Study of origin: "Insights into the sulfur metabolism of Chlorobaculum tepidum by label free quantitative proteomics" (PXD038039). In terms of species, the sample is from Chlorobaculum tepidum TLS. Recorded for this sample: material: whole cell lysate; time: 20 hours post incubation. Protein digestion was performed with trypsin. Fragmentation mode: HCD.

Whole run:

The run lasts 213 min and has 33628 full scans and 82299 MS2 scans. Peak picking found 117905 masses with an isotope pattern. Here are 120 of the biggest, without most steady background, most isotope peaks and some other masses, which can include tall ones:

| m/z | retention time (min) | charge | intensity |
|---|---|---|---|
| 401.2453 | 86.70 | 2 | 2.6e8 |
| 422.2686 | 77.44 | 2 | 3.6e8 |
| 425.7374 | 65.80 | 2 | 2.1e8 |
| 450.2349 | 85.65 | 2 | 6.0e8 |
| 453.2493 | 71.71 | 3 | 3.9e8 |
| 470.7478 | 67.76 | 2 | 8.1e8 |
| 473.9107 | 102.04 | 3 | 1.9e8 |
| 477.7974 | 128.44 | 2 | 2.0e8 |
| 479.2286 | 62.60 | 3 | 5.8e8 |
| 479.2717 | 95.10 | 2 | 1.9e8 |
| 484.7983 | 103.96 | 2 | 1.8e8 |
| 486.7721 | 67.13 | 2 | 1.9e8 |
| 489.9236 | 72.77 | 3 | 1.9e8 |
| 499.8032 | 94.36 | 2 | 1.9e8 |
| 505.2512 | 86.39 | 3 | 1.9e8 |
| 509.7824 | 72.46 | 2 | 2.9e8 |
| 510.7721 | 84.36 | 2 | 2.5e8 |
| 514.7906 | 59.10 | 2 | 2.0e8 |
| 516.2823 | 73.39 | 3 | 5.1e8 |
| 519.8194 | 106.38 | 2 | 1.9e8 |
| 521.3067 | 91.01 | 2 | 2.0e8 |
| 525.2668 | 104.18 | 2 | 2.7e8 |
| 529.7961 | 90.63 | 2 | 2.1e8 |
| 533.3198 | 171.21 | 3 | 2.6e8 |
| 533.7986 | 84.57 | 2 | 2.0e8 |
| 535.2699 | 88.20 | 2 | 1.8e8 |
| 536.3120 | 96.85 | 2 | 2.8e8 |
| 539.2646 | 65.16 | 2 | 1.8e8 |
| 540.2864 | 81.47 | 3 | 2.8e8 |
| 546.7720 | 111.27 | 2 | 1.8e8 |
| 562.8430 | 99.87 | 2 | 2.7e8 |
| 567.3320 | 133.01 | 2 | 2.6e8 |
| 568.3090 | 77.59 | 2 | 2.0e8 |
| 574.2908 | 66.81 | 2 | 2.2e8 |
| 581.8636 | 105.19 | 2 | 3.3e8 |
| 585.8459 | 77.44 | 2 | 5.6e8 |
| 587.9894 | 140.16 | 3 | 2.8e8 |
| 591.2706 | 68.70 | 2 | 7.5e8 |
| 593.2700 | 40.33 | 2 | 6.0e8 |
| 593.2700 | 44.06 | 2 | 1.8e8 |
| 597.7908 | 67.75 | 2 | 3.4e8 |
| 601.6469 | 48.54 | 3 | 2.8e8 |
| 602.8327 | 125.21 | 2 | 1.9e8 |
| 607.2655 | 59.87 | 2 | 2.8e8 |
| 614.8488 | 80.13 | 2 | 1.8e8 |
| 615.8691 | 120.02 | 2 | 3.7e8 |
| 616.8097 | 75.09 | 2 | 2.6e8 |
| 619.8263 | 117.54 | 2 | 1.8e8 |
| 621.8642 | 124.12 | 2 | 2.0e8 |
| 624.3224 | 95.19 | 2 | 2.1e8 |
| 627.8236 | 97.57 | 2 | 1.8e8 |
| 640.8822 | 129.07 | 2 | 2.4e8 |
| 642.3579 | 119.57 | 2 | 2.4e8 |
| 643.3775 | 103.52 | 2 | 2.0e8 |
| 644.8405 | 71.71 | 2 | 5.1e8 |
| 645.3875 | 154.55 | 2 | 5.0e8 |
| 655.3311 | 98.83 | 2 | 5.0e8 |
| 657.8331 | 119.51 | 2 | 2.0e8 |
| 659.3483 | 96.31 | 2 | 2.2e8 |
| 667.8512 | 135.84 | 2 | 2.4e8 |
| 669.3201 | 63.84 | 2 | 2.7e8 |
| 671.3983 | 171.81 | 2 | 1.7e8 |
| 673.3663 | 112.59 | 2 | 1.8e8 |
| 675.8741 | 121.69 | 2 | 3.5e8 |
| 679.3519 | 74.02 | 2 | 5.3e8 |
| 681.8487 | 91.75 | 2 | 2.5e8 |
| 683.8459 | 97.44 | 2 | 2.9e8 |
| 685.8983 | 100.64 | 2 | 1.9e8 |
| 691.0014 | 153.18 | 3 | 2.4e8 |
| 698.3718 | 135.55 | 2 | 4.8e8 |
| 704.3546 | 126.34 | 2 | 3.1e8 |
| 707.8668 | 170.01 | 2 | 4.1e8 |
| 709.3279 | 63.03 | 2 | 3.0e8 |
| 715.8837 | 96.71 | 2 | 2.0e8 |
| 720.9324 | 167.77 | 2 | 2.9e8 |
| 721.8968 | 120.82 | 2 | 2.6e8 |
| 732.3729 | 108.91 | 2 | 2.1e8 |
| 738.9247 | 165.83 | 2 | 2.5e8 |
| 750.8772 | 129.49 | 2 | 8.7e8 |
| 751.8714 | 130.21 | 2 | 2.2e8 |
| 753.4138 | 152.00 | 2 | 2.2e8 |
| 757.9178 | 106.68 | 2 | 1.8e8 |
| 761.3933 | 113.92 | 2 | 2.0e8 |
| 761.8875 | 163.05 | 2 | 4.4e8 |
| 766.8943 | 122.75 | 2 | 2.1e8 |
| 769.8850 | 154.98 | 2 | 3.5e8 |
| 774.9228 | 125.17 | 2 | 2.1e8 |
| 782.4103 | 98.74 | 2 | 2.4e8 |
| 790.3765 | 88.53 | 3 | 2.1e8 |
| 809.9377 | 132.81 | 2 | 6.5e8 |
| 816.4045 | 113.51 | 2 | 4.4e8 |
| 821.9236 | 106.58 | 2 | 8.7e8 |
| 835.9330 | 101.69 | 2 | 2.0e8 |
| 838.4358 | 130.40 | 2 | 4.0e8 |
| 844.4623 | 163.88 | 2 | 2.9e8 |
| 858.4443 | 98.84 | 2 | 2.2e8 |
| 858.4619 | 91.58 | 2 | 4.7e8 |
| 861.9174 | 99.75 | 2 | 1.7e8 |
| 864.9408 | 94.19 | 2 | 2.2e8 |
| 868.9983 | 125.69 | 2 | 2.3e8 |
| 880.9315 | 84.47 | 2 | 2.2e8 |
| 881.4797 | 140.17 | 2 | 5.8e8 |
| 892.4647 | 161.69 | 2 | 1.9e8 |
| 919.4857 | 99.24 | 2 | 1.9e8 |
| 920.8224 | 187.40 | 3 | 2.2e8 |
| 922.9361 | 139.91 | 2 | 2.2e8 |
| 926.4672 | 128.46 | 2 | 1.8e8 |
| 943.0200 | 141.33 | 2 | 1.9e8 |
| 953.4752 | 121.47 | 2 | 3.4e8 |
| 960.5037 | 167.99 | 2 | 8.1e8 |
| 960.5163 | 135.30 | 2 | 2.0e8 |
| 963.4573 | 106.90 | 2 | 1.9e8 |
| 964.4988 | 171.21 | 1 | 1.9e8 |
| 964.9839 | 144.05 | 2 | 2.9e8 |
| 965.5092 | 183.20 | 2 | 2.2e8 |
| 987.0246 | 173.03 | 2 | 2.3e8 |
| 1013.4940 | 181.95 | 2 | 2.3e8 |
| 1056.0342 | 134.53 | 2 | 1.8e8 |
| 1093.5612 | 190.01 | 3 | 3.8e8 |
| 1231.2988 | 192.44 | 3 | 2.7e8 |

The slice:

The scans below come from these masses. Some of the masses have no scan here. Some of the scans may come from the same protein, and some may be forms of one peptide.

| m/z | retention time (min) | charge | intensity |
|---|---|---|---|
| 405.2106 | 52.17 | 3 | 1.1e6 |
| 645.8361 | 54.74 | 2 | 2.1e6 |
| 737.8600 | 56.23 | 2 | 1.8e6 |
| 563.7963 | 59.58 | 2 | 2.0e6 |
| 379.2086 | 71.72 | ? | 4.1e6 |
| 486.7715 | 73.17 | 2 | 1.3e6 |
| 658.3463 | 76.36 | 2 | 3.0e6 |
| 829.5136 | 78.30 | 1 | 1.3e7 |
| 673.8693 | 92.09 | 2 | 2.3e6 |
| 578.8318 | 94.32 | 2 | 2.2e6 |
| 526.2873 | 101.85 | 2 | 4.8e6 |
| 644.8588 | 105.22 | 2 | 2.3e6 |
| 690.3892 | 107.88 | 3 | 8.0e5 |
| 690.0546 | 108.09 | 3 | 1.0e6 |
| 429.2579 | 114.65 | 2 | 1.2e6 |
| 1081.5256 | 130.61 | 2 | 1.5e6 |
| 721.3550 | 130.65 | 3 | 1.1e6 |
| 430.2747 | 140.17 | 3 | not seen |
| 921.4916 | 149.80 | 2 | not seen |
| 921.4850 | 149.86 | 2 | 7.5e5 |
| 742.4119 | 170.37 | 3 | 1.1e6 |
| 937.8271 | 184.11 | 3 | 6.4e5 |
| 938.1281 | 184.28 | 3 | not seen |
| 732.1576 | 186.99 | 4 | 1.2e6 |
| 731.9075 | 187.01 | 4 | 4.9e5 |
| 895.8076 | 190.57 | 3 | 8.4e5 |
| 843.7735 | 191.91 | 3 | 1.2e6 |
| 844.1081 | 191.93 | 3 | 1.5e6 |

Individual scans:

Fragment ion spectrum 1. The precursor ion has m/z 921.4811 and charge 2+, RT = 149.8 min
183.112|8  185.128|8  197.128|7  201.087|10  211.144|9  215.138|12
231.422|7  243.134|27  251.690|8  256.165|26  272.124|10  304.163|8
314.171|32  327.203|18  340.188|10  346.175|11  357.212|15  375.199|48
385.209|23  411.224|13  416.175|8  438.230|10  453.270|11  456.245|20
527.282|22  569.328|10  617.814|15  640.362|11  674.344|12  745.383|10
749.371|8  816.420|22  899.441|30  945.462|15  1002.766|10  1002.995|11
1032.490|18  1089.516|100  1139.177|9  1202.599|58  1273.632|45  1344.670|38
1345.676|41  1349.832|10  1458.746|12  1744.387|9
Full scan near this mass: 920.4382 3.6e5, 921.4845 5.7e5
Marked peaks:
304.16  y2
375.20  y3
674.34  y6
745.38  y7
816.42  y8
945.46  y9
1032.49  y10
1089.52  y11
1202.60  y12
1273.63  y13
1344.67  y14
243.13  b2
314.17  b3
385.21  b4
569.33  b6
640.36  b7
215.14  a2
357.21  a4
185.13  AL internal
201.09  EA internal
256.17  AAL internal
272.12  EAA internal
327.20  AALA internal
1345.68  y14 13C
Best match: LEAALAAIGSEAAALDAER
Reliability: near certain, 99%

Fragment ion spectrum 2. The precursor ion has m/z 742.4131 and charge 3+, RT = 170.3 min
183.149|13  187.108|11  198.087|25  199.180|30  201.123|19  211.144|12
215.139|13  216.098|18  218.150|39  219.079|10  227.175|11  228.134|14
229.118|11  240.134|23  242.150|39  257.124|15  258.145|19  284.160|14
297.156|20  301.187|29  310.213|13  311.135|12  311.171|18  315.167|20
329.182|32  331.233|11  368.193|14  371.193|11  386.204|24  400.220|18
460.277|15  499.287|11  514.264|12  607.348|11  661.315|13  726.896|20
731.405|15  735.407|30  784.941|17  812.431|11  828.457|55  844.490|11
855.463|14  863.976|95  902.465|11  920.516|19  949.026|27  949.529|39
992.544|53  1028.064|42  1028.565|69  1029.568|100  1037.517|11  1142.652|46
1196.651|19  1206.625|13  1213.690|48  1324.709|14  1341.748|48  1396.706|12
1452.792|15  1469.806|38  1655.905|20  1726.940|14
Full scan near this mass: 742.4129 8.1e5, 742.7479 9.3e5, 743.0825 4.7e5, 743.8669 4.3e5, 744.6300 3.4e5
Marked peaks:
218.15  y2
331.23  y3
460.28  y4
731.41  y6
844.49  y7
1029.57  y9
1142.65  y10
1213.69  y11
607.35  y11++
1341.75  y12
1469.81  y13
735.41  y13++
784.94  y14++
1655.91  y15
828.46  y15++
1726.94  y16
863.98  y16++
920.52  y17++
949.03  y18++
992.54  y19++
1028.06  y20++
242.15  b3
329.18  b4
386.20  b5
499.29  b6
201.12  y2-NH3
1324.71  y12-NH3
1452.79  y13-NH3
726.90  y13-NH3++
855.46  y16-NH3++
311.17  b4-H2O
368.19  b5-H2O
301.19  a4
187.11  SV internal
198.09  ASG-H2O internal
216.10  ASG internal
228.13  VQ internal
240.13  VAS-H2O internal
257.12  QQ internal
258.15  VAS internal
297.16  SVQ-H2O internal
315.17  SVQ internal
514.26  LRDE internal
949.53  y18++ 13C
1028.57  y20++ 13C
Best match: AVASGIASVQQAIGQLRDEIAK
Reliability: near certain, 99%

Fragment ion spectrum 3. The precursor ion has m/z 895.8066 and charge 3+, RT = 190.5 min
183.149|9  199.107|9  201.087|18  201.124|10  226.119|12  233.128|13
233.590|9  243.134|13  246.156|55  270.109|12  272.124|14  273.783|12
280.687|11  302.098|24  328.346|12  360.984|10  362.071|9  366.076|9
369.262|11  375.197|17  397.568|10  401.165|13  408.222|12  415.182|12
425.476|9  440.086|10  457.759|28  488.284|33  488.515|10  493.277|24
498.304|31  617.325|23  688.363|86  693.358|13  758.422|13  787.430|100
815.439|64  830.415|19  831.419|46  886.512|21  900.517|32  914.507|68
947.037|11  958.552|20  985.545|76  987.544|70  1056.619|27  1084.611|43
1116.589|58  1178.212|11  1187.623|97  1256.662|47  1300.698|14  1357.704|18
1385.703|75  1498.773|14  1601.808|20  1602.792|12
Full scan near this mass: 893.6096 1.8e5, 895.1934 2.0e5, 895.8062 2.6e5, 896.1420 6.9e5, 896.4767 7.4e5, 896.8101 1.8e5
Marked peaks:
246.16  y2
375.20  y3
488.28  y4
617.33  y5
688.36  y6
787.43  y7
900.52  y8
987.54  y9
1116.59  y10
1187.62  y11
1300.70  y12
1601.81  y15
369.26  b3
498.30  b4
758.42  b6
815.44  b7
408.22  b7++
914.51  b8
457.76  b8++
985.55  b9
493.28  b9++
1084.61  b10
1256.66  b12
1385.70  b13
693.36  b13++
1498.77  b14
886.51  a8
1056.62  a10
1357.70  a13
201.09  AE internal
201.12  SL internal
243.13  EI internal
272.12  VGD internal
302.10  GDE internal
401.17  VGDE internal
415.18  GDEI internal
Best match: RLVEPYGVAVGDEIAESLVAELEAR
Reliability: near certain, 99%

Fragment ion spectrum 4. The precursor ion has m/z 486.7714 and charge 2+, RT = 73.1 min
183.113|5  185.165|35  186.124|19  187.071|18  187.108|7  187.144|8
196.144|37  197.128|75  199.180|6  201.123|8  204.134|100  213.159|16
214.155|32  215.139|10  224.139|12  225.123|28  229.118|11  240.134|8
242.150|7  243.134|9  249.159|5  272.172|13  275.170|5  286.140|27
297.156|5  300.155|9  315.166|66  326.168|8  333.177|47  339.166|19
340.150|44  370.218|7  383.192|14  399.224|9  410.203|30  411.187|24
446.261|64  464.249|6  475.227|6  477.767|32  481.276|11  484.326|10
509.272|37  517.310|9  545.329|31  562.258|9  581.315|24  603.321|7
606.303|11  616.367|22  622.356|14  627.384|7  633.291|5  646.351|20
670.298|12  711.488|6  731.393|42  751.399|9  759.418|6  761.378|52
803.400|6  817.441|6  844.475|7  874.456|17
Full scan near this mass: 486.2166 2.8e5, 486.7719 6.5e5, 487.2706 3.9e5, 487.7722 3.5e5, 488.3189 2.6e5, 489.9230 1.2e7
Marked peaks:
204.13  y2
333.18  y3
446.26  y4
545.33  y5
616.37  y6
731.39  y7
844.48  y8
242.15  b2
186.12  y2-H2O
187.11  y2-NH3
315.17  y3-H2O
224.14  b2-H2O
225.12  b2-NH3
339.17  b3-H2O
340.15  b3-NH3
410.20  b4-H2O
411.19  b4-NH3
509.27  b5-H2O
622.36  b6-H2O
751.40  b7-H2O
214.16  a2
477.77  p-H2O++
185.17  VI-CO internal
187.07  DA internal
201.12  LD-CO internal
213.16  VI internal
215.14  IE-CO internal
229.12  LD internal
243.13  IE internal
286.14  DAV internal
300.16  LDA internal
399.22  LDAV internal
Best match: QLDAVIEGK
Reliability: near certain, 99%

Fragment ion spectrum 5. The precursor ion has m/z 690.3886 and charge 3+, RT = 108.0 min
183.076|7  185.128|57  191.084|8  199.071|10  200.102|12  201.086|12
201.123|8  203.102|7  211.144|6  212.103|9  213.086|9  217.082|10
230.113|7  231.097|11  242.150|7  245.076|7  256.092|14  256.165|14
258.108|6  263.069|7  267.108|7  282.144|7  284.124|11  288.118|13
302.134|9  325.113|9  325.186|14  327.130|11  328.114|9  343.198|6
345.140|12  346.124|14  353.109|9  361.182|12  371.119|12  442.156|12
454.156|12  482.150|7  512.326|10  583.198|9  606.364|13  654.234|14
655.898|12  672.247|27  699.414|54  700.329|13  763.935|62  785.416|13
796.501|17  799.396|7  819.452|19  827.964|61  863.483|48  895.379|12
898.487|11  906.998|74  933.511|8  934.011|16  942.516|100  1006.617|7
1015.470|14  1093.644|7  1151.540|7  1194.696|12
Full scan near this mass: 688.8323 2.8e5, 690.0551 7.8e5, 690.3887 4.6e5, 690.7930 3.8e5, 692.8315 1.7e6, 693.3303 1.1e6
Marked peaks:
796.50  y7
512.33  y9++
606.36  y11++
655.90  y12++
699.41  y13++
763.94  y14++
827.96  y15++
863.48  y16++
907.00  y17++
942.52  y18++
185.13  b2
256.17  b3
343.20  b4
1006.62  y9-NH3
1093.64  y10-NH3
1194.70  y11-NH3
819.45  y15-NH3++
898.49  y17-NH3++
933.51  y18-H2O++
934.01  y18-NH3++
325.19  b4-H2O
199.07  ES-H2O internal
200.10  AQ internal
201.12  VT internal
211.14  PL internal
212.10  ASA-H2O internal
217.08  ES internal
230.11  ASA internal
258.11  QE internal
327.13  QES-H2O internal
345.14  QES internal
Best match: ALASAQESVTSARPLIAQVR with an M+1 precursor
Reliability: near certain, 99%

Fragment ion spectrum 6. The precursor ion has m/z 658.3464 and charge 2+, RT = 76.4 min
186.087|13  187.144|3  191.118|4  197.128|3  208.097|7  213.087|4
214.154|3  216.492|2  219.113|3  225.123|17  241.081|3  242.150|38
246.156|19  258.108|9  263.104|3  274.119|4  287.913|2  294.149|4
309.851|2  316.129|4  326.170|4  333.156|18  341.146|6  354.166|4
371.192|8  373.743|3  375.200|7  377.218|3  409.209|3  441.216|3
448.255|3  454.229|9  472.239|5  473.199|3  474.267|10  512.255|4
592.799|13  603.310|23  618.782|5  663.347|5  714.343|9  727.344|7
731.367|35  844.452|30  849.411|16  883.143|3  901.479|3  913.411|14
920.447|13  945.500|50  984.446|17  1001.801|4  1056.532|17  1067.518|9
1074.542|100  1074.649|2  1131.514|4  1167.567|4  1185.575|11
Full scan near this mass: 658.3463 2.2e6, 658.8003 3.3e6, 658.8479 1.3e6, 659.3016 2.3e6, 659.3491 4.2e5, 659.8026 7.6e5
Marked peaks:
246.16  y2
375.20  y3
474.27  y4
603.31  y5
731.37  y6
844.45  y7
945.50  y8
1074.54  y9
242.15  b2
371.19  b3
472.24  b4
714.34  y6-NH3
1056.53  y9-H2O
1185.58  y10-NH3
592.80  y10-H2O++
225.12  b2-NH3
354.17  b3-NH3
454.23  b4-H2O
214.15  a2
258.11  QE internal
Best match: LQETLQEVEAR
Reliability: near certain, 99%
Probable co-eluting peptide: NAFAGESQAFM(ox)K (2+, m/z 658.80): b2 186.09, y2 294.15, b3 333.16, y3 441.22, y4 512.26, y6 727.34, y8 913.41, y9 984.45, y10 1131.51

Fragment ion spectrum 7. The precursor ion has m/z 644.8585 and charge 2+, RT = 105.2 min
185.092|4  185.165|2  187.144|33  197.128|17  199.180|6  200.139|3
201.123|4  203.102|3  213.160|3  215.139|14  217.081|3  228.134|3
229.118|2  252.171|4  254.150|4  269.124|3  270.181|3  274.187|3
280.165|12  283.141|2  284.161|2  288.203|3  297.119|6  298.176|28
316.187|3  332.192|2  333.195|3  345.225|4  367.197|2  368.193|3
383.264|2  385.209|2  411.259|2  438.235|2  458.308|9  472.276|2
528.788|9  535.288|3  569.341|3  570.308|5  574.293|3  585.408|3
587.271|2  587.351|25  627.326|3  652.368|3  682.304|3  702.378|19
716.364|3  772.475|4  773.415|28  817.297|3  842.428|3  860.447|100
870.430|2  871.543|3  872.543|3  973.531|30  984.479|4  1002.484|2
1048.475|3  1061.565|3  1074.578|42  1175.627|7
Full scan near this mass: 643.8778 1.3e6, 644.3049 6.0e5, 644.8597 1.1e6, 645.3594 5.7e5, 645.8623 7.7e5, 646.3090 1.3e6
Marked peaks:
274.19  y2
345.23  y3
458.31  y4
773.42  y7
860.45  y8
973.53  y9
1074.58  y10
1175.63  y11
215.14  b2
316.19  b3
569.34  y5-H2O
842.43  y8-H2O
528.79  y10-H2O++
197.13  b2-H2O
298.18  b3-H2O
411.26  b4-H2O
187.14  a2
185.09  TT-H2O internal
201.12  LS internal
203.10  TT internal
Best match: LTTLSADELAVR
Reliability: near certain, 99%

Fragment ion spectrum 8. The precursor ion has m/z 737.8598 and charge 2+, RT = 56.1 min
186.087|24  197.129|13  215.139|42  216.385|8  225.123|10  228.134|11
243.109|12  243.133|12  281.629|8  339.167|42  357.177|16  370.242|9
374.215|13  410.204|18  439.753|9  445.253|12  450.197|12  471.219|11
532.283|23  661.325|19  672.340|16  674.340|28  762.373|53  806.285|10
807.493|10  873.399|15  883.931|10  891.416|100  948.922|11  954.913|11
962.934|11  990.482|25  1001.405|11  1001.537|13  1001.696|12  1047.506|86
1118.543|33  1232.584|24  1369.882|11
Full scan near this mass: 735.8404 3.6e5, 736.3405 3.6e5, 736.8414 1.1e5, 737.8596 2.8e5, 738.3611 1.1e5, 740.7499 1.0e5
Marked peaks:
374.22  y3
445.25  y4
532.28  y5
661.33  y6
762.37  y7
891.42  y8
990.48  y9
1047.51  y10
1118.54  y11
1232.58  y12
243.13  b2
357.18  b3
873.40  y8-H2O
225.12  b2-H2O
339.17  b3-H2O
410.20  b4-H2O
215.14  a2
186.09  NA internal
228.13  LN internal
243.11  NAG internal
Best match: ELNAGVETESAAQR
Reliability: near certain, 99%

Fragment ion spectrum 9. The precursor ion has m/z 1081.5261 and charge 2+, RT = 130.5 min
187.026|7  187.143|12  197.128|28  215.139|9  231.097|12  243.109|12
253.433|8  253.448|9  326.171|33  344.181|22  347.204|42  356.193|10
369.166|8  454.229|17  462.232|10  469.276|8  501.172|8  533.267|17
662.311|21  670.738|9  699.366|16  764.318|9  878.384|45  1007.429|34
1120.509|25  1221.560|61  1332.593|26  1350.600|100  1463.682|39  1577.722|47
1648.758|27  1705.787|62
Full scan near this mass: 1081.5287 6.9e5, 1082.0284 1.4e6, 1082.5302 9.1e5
Marked peaks:
347.20  y3
462.23  y4
533.27  y5
662.31  y6
878.38  y8
1007.43  y9
1120.51  y10
1221.56  y11
1350.60  y12
1463.68  y13
1577.72  y14
1648.76  y15
1705.79  y16
215.14  b2
344.18  b3
699.37  b7
1332.59  y12-H2O
197.13  b2-H2O
326.17  b3-H2O
187.14  a2
231.10  TE internal
243.11  GAN internal
356.19  LGAN internal
Best match: ITELGANIETLESEEADATR
Reliability: near certain, 99%

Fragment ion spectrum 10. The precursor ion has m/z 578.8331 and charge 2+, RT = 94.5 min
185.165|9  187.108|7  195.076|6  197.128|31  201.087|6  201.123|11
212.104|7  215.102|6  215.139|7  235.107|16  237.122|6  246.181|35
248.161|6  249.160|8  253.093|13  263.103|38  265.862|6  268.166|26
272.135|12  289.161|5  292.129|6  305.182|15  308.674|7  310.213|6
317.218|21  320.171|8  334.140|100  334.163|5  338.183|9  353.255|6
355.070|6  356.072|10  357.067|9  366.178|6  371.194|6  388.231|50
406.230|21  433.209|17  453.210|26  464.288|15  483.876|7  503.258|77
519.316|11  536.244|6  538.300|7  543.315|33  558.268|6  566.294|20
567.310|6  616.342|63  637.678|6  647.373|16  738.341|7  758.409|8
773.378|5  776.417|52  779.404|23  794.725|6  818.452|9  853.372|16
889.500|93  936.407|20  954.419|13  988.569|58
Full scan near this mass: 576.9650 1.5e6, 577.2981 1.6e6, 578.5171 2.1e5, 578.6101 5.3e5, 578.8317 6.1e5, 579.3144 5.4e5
Marked peaks:
248.16  y2
305.18  y3
406.23  y4
519.32  y5
647.37  y6
776.42  y7
889.50  y8
988.57  y9
543.32  y10++
268.17  b3
758.41  y7-H2O
310.21  PVL internal
371.19  LEQ internal
567.31  PVLEQ internal
Best match: APVLEQITGTK
Reliability: near certain, 99%
Probable co-eluting peptide: SIHDIGDDTYIDVNR (3+, m/z 578.27): b2 201.12, y2 289.16, b3 338.18, y3 388.23, b4 453.21, y4 503.26, b5 566.29, y5 616.34, b7 738.34, y6 779.40, b8 853.37, b9 954.42

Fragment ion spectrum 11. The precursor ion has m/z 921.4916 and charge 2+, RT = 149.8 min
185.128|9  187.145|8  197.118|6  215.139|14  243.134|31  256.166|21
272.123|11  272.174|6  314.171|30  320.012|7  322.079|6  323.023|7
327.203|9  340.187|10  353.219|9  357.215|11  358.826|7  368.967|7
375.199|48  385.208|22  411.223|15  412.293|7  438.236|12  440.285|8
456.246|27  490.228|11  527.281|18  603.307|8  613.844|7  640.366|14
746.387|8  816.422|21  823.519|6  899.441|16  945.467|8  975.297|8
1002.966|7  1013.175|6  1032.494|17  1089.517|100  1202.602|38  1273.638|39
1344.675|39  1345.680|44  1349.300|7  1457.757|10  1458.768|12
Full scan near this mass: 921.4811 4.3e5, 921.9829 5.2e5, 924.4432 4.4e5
Same precursor as scan 1 and at about the same time. Shared peaks include scan 1's y3, y8, y9, y10, y11, y12, y13 and y14.
Marked peaks:
375.20  y3
490.23  y4
603.31  y5
816.42  y8
945.47  y9
1032.49  y10
1089.52  y11
1202.60  y12
1273.64  y13
1344.68  y14
1457.76  y15
243.13  b2
314.17  b3
385.21  b4
640.37  b7
215.14  a2
357.22  a4
185.13  AL internal
256.17  AAL internal
272.12  EAA internal
327.20  AALA internal
1345.68  y14 13C
1458.77  y15 13C
Best match: LEAALAAIGSEAAALDAER
Reliability: very likely, 90%

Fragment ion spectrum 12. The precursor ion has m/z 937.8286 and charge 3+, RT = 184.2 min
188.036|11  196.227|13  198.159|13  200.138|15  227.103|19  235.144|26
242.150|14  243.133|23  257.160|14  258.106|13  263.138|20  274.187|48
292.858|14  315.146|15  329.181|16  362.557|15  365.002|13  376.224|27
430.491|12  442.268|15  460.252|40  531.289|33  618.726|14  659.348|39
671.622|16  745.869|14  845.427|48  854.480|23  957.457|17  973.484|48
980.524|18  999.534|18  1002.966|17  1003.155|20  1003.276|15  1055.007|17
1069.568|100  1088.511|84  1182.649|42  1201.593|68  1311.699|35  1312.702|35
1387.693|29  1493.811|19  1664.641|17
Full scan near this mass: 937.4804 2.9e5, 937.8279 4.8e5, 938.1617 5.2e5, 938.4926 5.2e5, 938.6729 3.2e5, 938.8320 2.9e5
Marked peaks:
274.19  y2
460.25  y4
531.29  y5
659.35  y6
845.43  y7
973.48  y8
1088.51  y9
1201.59  y10
1387.69  y12
263.14  b2
376.22  b3
854.48  b7
1069.57  b10
1182.65  b11
1311.70  b12
257.16  y2-NH3
980.52  b9-H2O
1493.81  b14-H2O
235.14  a2
242.15  GAL internal
243.13  LE internal
258.11  AGE internal
315.15  QW internal
329.18  LSGA internal
1312.70  b12 13C
Best match: YVLLHDLSGALELSVIDQWQAGEVR
Reliability: near certain, 99%

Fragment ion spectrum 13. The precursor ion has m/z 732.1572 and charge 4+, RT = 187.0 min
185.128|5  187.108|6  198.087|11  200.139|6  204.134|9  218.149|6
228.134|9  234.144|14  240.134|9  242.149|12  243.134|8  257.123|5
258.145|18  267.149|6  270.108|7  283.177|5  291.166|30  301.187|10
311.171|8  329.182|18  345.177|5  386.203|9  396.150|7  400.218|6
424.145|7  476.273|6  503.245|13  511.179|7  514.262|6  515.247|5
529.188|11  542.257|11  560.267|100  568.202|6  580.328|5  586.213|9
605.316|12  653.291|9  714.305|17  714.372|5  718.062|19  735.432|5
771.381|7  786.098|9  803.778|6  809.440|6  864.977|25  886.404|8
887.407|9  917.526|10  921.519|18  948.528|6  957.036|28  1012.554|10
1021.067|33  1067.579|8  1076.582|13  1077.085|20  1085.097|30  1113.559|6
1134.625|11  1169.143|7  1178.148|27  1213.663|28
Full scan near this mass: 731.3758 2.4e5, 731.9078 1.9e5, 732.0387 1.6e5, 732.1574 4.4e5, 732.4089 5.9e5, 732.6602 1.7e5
Marked peaks:
234.14  y2
476.27  y4
605.32  y5
917.53  y8
580.33  y10++
864.98  y15++
921.52  y16++
957.04  y17++
1021.07  y18++
1085.10  y19++
1134.63  y20++
1178.15  y21++
1213.66  y22++
809.44  y22+++
242.15  b3
329.18  b4
386.20  b5
345.18  y3-H2O
948.53  y17-NH3++
1076.58  y19-NH3++
1169.14  y21-H2O++
311.17  b4-H2O
301.19  a4
185.13  IA internal
187.11  SV internal
200.14  AK internal
228.13  VQ internal
240.13  VAS-H2O internal
243.13  EI internal
257.12  QQ internal
258.15  VAS internal
514.26  LRDE internal
1077.09  y19-NH3++ 13C
Best match: AVASGIASVQQAIGQLRDEIAKIELESK with an M+1 precursor
Reliability: near certain, 99%

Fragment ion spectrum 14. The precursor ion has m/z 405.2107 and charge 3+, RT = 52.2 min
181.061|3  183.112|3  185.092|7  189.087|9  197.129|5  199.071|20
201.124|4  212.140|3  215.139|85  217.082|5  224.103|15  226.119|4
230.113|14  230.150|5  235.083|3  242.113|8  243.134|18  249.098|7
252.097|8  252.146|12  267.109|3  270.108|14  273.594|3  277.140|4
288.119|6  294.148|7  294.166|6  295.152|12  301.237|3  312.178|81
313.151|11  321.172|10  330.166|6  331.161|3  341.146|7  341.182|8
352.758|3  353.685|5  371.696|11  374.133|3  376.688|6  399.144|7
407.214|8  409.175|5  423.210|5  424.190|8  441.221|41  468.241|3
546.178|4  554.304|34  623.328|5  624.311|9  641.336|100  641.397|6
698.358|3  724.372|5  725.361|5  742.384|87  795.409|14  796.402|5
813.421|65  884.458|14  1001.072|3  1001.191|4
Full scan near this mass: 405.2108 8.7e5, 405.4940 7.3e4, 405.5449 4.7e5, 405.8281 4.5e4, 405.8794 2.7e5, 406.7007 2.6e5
Marked peaks:
312.18  y2
441.22  y3
554.30  y4
641.34  y5
321.17  y5++
742.38  y6
371.70  y6++
813.42  y7
407.21  y7++
884.46  y8
243.13  b2
330.17  b3
294.17  y2-H2O
295.15  y2-NH3
423.21  y3-H2O
424.19  y3-NH3
623.33  y5-H2O
624.31  y5-NH3
724.37  y6-H2O
725.36  y6-NH3
795.41  y7-H2O
796.40  y7-NH3
215.14  a2
183.11  SL-H2O internal
189.09  TS internal
199.07  ES-H2O internal
201.12  SL internal
217.08  ES internal
230.11  SAA internal
249.10  EH-H2O internal
267.11  EH internal
270.11  ESA-H2O internal
288.12  ESA internal
331.16  SAAT internal
Best match: LESAATSLEHR
Reliability: near certain, 99%

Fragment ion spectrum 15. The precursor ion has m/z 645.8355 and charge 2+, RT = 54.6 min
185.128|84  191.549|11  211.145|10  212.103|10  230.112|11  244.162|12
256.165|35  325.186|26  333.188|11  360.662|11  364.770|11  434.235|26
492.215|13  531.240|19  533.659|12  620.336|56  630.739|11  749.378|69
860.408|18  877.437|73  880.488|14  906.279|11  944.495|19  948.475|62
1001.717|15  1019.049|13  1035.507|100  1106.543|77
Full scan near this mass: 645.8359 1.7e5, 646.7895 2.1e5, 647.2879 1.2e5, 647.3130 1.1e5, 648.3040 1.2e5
Marked peaks:
333.19  y3
434.24  y4
620.34  y6
749.38  y7
877.44  y8
948.48  y9
1035.51  y10
1106.54  y11
185.13  b2
256.17  b3
860.41  y8-NH3
325.19  b4-H2O
212.10  ASA-H2O internal
230.11  ASA internal
Best match: ALASAQESVTSAR
Reliability: near certain, 99%

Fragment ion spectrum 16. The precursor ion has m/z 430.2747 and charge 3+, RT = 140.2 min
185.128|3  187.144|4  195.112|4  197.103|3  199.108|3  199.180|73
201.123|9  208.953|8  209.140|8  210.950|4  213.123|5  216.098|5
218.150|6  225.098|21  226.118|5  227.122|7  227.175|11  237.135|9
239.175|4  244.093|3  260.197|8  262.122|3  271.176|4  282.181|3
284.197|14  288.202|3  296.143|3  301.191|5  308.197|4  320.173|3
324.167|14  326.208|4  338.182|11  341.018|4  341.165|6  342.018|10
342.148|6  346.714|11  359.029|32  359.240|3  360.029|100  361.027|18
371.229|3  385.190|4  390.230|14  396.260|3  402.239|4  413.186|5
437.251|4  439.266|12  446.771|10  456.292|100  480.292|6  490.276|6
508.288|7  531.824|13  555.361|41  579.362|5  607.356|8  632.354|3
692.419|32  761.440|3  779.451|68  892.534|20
Marked peaks:
288.20  y2
359.24  y3
456.29  y4
555.36  y5
692.42  y6
346.71  y6++
779.45  y7
390.23  y7++
892.53  y8
446.77  y8++
531.82  y10++
227.18  b2
284.20  b3
271.18  y2-NH3
439.27  y4-NH3
761.44  y7-H2O
579.36  y11-H2O++
199.18  a2
185.13  AL internal
197.10  SH-CO internal
201.12  IS internal
209.14  HV-CO internal
225.10  SH internal
237.14  HV internal
282.18  PAL internal
320.17  ISH-H2O internal
324.17  SHV internal
338.18  ISH internal
371.23  GIIS internal
437.25  ISHV internal
Best match: LIGIISHVPALR
Reliability: near certain, 99%

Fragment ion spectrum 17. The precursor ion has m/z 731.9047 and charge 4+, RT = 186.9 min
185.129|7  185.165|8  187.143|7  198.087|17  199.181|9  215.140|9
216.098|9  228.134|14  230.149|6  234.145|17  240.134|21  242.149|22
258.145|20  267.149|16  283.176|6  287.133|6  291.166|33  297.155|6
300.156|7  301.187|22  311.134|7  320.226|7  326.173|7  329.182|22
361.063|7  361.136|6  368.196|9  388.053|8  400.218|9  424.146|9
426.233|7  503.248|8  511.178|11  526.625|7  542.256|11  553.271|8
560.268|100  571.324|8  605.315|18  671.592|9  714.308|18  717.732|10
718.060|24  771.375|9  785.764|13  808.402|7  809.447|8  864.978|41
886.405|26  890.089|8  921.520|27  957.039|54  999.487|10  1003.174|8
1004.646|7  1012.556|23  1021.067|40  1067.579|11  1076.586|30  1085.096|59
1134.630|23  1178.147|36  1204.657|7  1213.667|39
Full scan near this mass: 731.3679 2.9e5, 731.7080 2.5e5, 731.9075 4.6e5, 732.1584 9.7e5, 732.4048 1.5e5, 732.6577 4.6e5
Against scan 2, this peptide measures about 699.37 Da heavier. The peaks in common include that scan's b3 and b4. Moved by the same mass, divided by the ion's charge: scan 2's y11++ to 957.04 (y17++ here), y13++ to 1085.10 (y19++ here), y14++ to 1134.63 (y20++ here), y15++ to 1178.15 (y21++ here), y16++ to 1213.67 (y22++ here).
Marked peaks:
234.15  y2
605.32  y5
864.98  y15++
921.52  y16++
957.04  y17++
1021.07  y18++
1085.10  y19++
1134.63  y20++
1178.15  y21++
785.76  y21+++
1213.67  y22++
809.45  y22+++
242.15  b3
329.18  b4
571.32  y10-H2O++
1076.59  y19-NH3++
1204.66  y22-H2O++
368.20  b5-H2O
301.19  a4
185.13  IA internal
198.09  ASG-H2O internal
216.10  ASG internal
228.13  VQ internal
240.13  VAS-H2O internal
258.15  VAS internal
Best match: AVASGIASVQQAIGQLRDEIAKIELESK
Reliability: very likely, 90%

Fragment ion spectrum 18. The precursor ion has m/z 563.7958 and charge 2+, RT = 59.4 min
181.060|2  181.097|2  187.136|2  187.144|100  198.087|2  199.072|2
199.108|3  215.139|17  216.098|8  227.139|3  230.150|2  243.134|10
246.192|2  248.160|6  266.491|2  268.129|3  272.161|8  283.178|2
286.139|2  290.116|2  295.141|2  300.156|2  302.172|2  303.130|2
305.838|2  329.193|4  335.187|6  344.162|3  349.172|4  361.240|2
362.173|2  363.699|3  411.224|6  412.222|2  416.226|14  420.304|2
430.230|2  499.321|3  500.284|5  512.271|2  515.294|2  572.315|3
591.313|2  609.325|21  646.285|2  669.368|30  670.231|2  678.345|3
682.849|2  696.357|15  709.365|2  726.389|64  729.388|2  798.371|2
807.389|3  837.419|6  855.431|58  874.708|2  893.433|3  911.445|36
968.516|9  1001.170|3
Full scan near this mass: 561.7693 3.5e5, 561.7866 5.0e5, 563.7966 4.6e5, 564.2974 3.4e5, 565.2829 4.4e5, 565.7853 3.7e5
Marked peaks:
329.19  y3
416.23  y4
515.29  y5
572.32  y6
669.37  y7
335.19  y7++
726.39  y8
363.70  y8++
968.52  y10
272.16  b3
709.37  y8-NH3
300.16  IEG internal
Best match: SAIEGPGVSGPR
Reliability: near certain, 99%

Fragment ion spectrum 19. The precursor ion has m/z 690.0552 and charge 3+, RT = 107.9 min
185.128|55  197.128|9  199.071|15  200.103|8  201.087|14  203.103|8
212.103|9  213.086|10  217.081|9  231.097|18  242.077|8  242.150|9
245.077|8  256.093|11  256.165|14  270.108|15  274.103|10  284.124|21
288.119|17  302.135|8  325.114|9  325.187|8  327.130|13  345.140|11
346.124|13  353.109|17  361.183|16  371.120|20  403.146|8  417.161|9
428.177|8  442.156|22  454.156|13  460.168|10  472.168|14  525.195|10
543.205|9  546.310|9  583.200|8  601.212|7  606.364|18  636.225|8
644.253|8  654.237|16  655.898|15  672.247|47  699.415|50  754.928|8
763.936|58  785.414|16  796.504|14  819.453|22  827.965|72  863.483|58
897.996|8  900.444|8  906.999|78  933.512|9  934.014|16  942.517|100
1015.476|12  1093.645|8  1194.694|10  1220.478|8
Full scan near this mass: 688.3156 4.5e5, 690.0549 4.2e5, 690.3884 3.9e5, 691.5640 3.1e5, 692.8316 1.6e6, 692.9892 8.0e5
Marked peaks:
796.50  y7
606.36  y11++
655.90  y12++
699.42  y13++
763.94  y14++
827.97  y15++
863.48  y16++
907.00  y17++
942.52  y18++
185.13  b2
256.17  b3
898.00  b18++
1093.65  y10-NH3
1194.69  y11-NH3
754.93  y14-H2O++
819.45  y15-NH3++
933.51  y18-H2O++
325.19  b4-H2O
199.07  ES-H2O internal
200.10  AQ internal
217.08  ES internal
327.13  QES-H2O internal
345.14  QES internal
934.01  y18-H2O++ 13C
Best match: ALASAQESVTSARPLIAQVR
Reliability: near certain, 99%

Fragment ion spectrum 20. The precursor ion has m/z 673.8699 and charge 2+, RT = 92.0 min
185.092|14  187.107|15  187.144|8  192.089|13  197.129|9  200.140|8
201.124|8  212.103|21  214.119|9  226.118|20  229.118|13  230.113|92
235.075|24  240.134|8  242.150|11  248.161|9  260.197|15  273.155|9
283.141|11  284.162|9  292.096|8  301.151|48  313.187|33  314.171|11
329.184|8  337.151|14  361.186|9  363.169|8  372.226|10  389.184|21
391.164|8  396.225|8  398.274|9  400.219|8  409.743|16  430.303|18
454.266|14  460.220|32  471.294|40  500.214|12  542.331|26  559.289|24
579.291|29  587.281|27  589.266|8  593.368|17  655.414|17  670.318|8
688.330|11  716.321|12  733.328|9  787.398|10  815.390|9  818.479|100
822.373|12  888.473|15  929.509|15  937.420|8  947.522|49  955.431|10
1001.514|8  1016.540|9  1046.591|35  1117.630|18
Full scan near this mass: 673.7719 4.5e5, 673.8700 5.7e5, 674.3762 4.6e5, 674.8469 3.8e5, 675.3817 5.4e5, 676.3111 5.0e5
Marked peaks:
260.20  y2
430.30  y4
593.37  y5
818.48  y7
409.74  y7++
947.52  y8
1046.59  y9
1117.63  y10
230.11  b3
301.15  b4
400.22  b5
929.51  y8-H2O
212.10  b3-H2O
283.14  b4-H2O
273.16  a4
372.23  a5
214.12  AAA internal
226.12  PQ internal
229.12  VE internal
242.15  AAV internal
313.19  AAAV internal
363.17  QYA internal
389.18  PQY internal
460.22  PQYA internal
559.29  PQYAV internal
Best match: SAAAVEPQYAVLK
Reliability: near certain, 99%
Probable co-eluting peptide: SIEKAEIDMSTVEPEGER (3+, m/z 673.99): b2 201.12, y3 361.19, y5 587.28, y6 716.32, y7 815.39

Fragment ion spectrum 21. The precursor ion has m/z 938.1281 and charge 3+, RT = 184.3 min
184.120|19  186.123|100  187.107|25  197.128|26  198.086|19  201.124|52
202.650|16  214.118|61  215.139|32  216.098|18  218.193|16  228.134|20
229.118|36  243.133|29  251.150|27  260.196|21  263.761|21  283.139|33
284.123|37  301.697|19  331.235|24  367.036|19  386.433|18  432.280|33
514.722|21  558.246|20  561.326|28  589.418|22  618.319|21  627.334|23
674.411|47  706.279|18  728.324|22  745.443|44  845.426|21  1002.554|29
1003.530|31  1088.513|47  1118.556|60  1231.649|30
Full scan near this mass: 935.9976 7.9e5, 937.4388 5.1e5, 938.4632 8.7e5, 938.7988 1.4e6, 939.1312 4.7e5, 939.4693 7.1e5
Marked peaks:
260.20  y2
331.24  y3
432.28  y4
561.33  y5
674.41  y6
745.44  y7
1003.53  y9
1118.56  y10
1231.65  y11
214.12  b2
283.14  b3-H2O
284.12  b3-NH3
186.12  a2
187.11  VS internal
197.13  TL-H2O internal
201.12  SL internal
215.14  TL internal
229.12  LD internal
243.13  LE internal
Best match: NVSVDSLFLDEGFGTLDEEALETALK
Reliability: very likely, 90%

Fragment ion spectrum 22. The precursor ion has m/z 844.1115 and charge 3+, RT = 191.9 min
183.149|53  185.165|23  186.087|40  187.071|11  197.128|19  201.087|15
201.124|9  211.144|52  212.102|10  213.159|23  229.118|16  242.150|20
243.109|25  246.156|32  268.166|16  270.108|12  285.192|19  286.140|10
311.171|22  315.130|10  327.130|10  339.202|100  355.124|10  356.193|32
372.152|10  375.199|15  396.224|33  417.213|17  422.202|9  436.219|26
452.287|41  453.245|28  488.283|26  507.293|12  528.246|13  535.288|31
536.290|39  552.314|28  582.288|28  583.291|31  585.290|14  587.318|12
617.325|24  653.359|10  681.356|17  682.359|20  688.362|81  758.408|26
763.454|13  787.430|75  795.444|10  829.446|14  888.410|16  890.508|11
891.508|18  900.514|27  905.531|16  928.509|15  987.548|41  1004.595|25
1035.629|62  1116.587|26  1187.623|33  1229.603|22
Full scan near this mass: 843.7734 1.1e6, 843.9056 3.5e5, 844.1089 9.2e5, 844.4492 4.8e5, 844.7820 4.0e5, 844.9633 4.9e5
Marked peaks:
246.16  y2
375.20  y3
488.28  y4
617.33  y5
688.36  y6
787.43  y7
900.51  y8
987.55  y9
1116.59  y10
1187.62  y11
213.16  b2
758.41  b7
829.45  b8
928.51  b9
1229.60  b12
185.17  a2
417.21  PYGV internal
587.32  PYGVAV internal
Best match: LVEPYGVAVGDEIAESLVAELEAR with an M+1 precursor
Reliability: near certain, 99%

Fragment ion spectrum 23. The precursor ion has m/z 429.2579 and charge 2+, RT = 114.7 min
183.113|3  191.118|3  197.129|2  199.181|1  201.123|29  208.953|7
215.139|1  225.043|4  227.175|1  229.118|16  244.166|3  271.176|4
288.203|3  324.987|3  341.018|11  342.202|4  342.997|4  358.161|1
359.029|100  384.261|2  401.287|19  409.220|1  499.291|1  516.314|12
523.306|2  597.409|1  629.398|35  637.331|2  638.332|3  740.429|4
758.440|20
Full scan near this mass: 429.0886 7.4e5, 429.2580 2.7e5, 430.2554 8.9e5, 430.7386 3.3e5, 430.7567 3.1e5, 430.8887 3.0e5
Marked peaks:
288.20  y2
401.29  y3
516.31  y4
629.40  y5
758.44  y6
229.12  b2
342.20  b3
271.18  y2-NH3
384.26  y3-NH3
499.29  y4-NH3
740.43  y6-H2O
201.12  a2
199.18  LL-CO internal
227.18  LL internal
358.16  ELD internal
Best match: VELDLLR
Reliability: near certain, 99%

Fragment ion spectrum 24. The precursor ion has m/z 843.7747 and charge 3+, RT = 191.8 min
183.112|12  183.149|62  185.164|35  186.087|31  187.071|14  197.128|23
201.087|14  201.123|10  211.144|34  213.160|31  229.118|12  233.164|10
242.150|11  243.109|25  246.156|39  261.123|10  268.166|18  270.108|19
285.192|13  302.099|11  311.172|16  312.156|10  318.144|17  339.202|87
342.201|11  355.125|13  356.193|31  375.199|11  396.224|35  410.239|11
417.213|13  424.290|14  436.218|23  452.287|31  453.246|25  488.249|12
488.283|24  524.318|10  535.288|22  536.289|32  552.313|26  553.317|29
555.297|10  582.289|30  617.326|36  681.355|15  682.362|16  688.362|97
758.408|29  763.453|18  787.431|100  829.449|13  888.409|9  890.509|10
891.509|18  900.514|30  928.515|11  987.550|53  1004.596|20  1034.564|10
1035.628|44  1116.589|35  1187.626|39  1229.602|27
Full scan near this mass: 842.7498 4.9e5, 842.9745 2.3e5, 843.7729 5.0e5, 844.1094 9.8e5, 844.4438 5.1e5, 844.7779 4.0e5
Compared with scan 3, this peptide measures about 156.10 Da lighter. The peaks in common include scan 3's y4, y5, y6, y7, y8, y9, y10 and y11. Shifted by that mass: scan 3's b3 to 213.16 (b2 here), b4 to 342.20 (b3 here), b8 to 758.41 (b7 here), b9 to 829.45 (b8 here), b10 to 928.52 (b9 here).
Marked peaks:
246.16  y2
375.20  y3
488.28  y4
617.33  y5
688.36  y6
787.43  y7
900.51  y8
987.55  y9
1116.59  y10
1187.63  y11
213.16  b2
342.20  b3
758.41  b7
829.45  b8
928.52  b9
1229.60  b12
185.16  a2
302.10  GDE internal
318.14  PYG internal
417.21  PYGV internal
488.25  PYGVA internal
Best match: LVEPYGVAVGDEIAESLVAELEAR
Reliability: near certain, 99%

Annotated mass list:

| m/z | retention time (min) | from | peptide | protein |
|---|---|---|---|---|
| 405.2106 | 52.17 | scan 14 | LESAATSLEHR | sbcC |
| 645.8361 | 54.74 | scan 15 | ALASAQESVTSAR | sbcC |
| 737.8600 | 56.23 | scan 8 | ELNAGVETESAAQR | sbcC |
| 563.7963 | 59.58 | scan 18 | SAIEGPGVSGPR | sbcC |
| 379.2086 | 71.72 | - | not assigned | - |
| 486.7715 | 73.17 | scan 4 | QLDAVIEGK | sbcC |
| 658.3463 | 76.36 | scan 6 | LQETLQEVEAR | sbcC |
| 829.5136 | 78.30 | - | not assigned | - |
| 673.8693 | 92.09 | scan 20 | SAAAVEPQYAVLK | sbcC |
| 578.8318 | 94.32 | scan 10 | APVLEQITGTK | sbcC |
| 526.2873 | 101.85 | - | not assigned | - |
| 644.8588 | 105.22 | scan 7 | LTTLSADELAVR | sbcC |
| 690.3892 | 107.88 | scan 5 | ALASAQESVTSARPLIAQVR with an M+1 precursor | sbcC |
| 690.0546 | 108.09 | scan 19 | ALASAQESVTSARPLIAQVR | sbcC |
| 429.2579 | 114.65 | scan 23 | VELDLLR | sbcC |
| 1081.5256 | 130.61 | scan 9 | ITELGANIETLESEEADATR | sbcC |
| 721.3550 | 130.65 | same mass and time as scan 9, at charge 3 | ITELGANIETLESEEADATR | sbcC |
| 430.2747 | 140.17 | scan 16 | LIGIISHVPALR | sbcC |
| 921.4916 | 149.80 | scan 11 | LEAALAAIGSEAAALDAER | sbcC |
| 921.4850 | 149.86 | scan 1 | LEAALAAIGSEAAALDAER | sbcC |
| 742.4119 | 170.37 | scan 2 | AVASGIASVQQAIGQLRDEIAK | sbcC |
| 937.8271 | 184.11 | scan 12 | YVLLHDLSGALELSVIDQWQAGEVR | sbcC |
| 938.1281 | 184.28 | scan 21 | NVSVDSLFLDEGFGTLDEEALETALK | sbcC |
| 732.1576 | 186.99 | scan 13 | AVASGIASVQQAIGQLRDEIAKIELESK with an M+1 precursor | sbcC |
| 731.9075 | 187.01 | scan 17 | AVASGIASVQQAIGQLRDEIAKIELESK | sbcC |
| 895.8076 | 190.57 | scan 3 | RLVEPYGVAVGDEIAESLVAELEAR | sbcC |
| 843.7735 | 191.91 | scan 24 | LVEPYGVAVGDEIAESLVAELEAR | sbcC |
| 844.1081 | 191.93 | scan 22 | LVEPYGVAVGDEIAESLVAELEAR with an M+1 precursor | sbcC |

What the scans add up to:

- Scans 1, 2, 3, 4, 5, 6, 7, 8, 9, 10, 11, 12, 13, 14, 15, 16, 17, 18, 19, 20, 21, 22, 23 and 24: 20 peptides of Exonuclease SbcC (sbcC, Q8KDA7). These scans cover residues 129-139, 170-180, 234-247, 255-273, 288-300, 340-368, 446-473, 507-513, 536-555, 779-803, 960-970, 993-1004, 1095-1119, 1147-1172, 1183-1194 and 1211-1222 of its 1222 residues.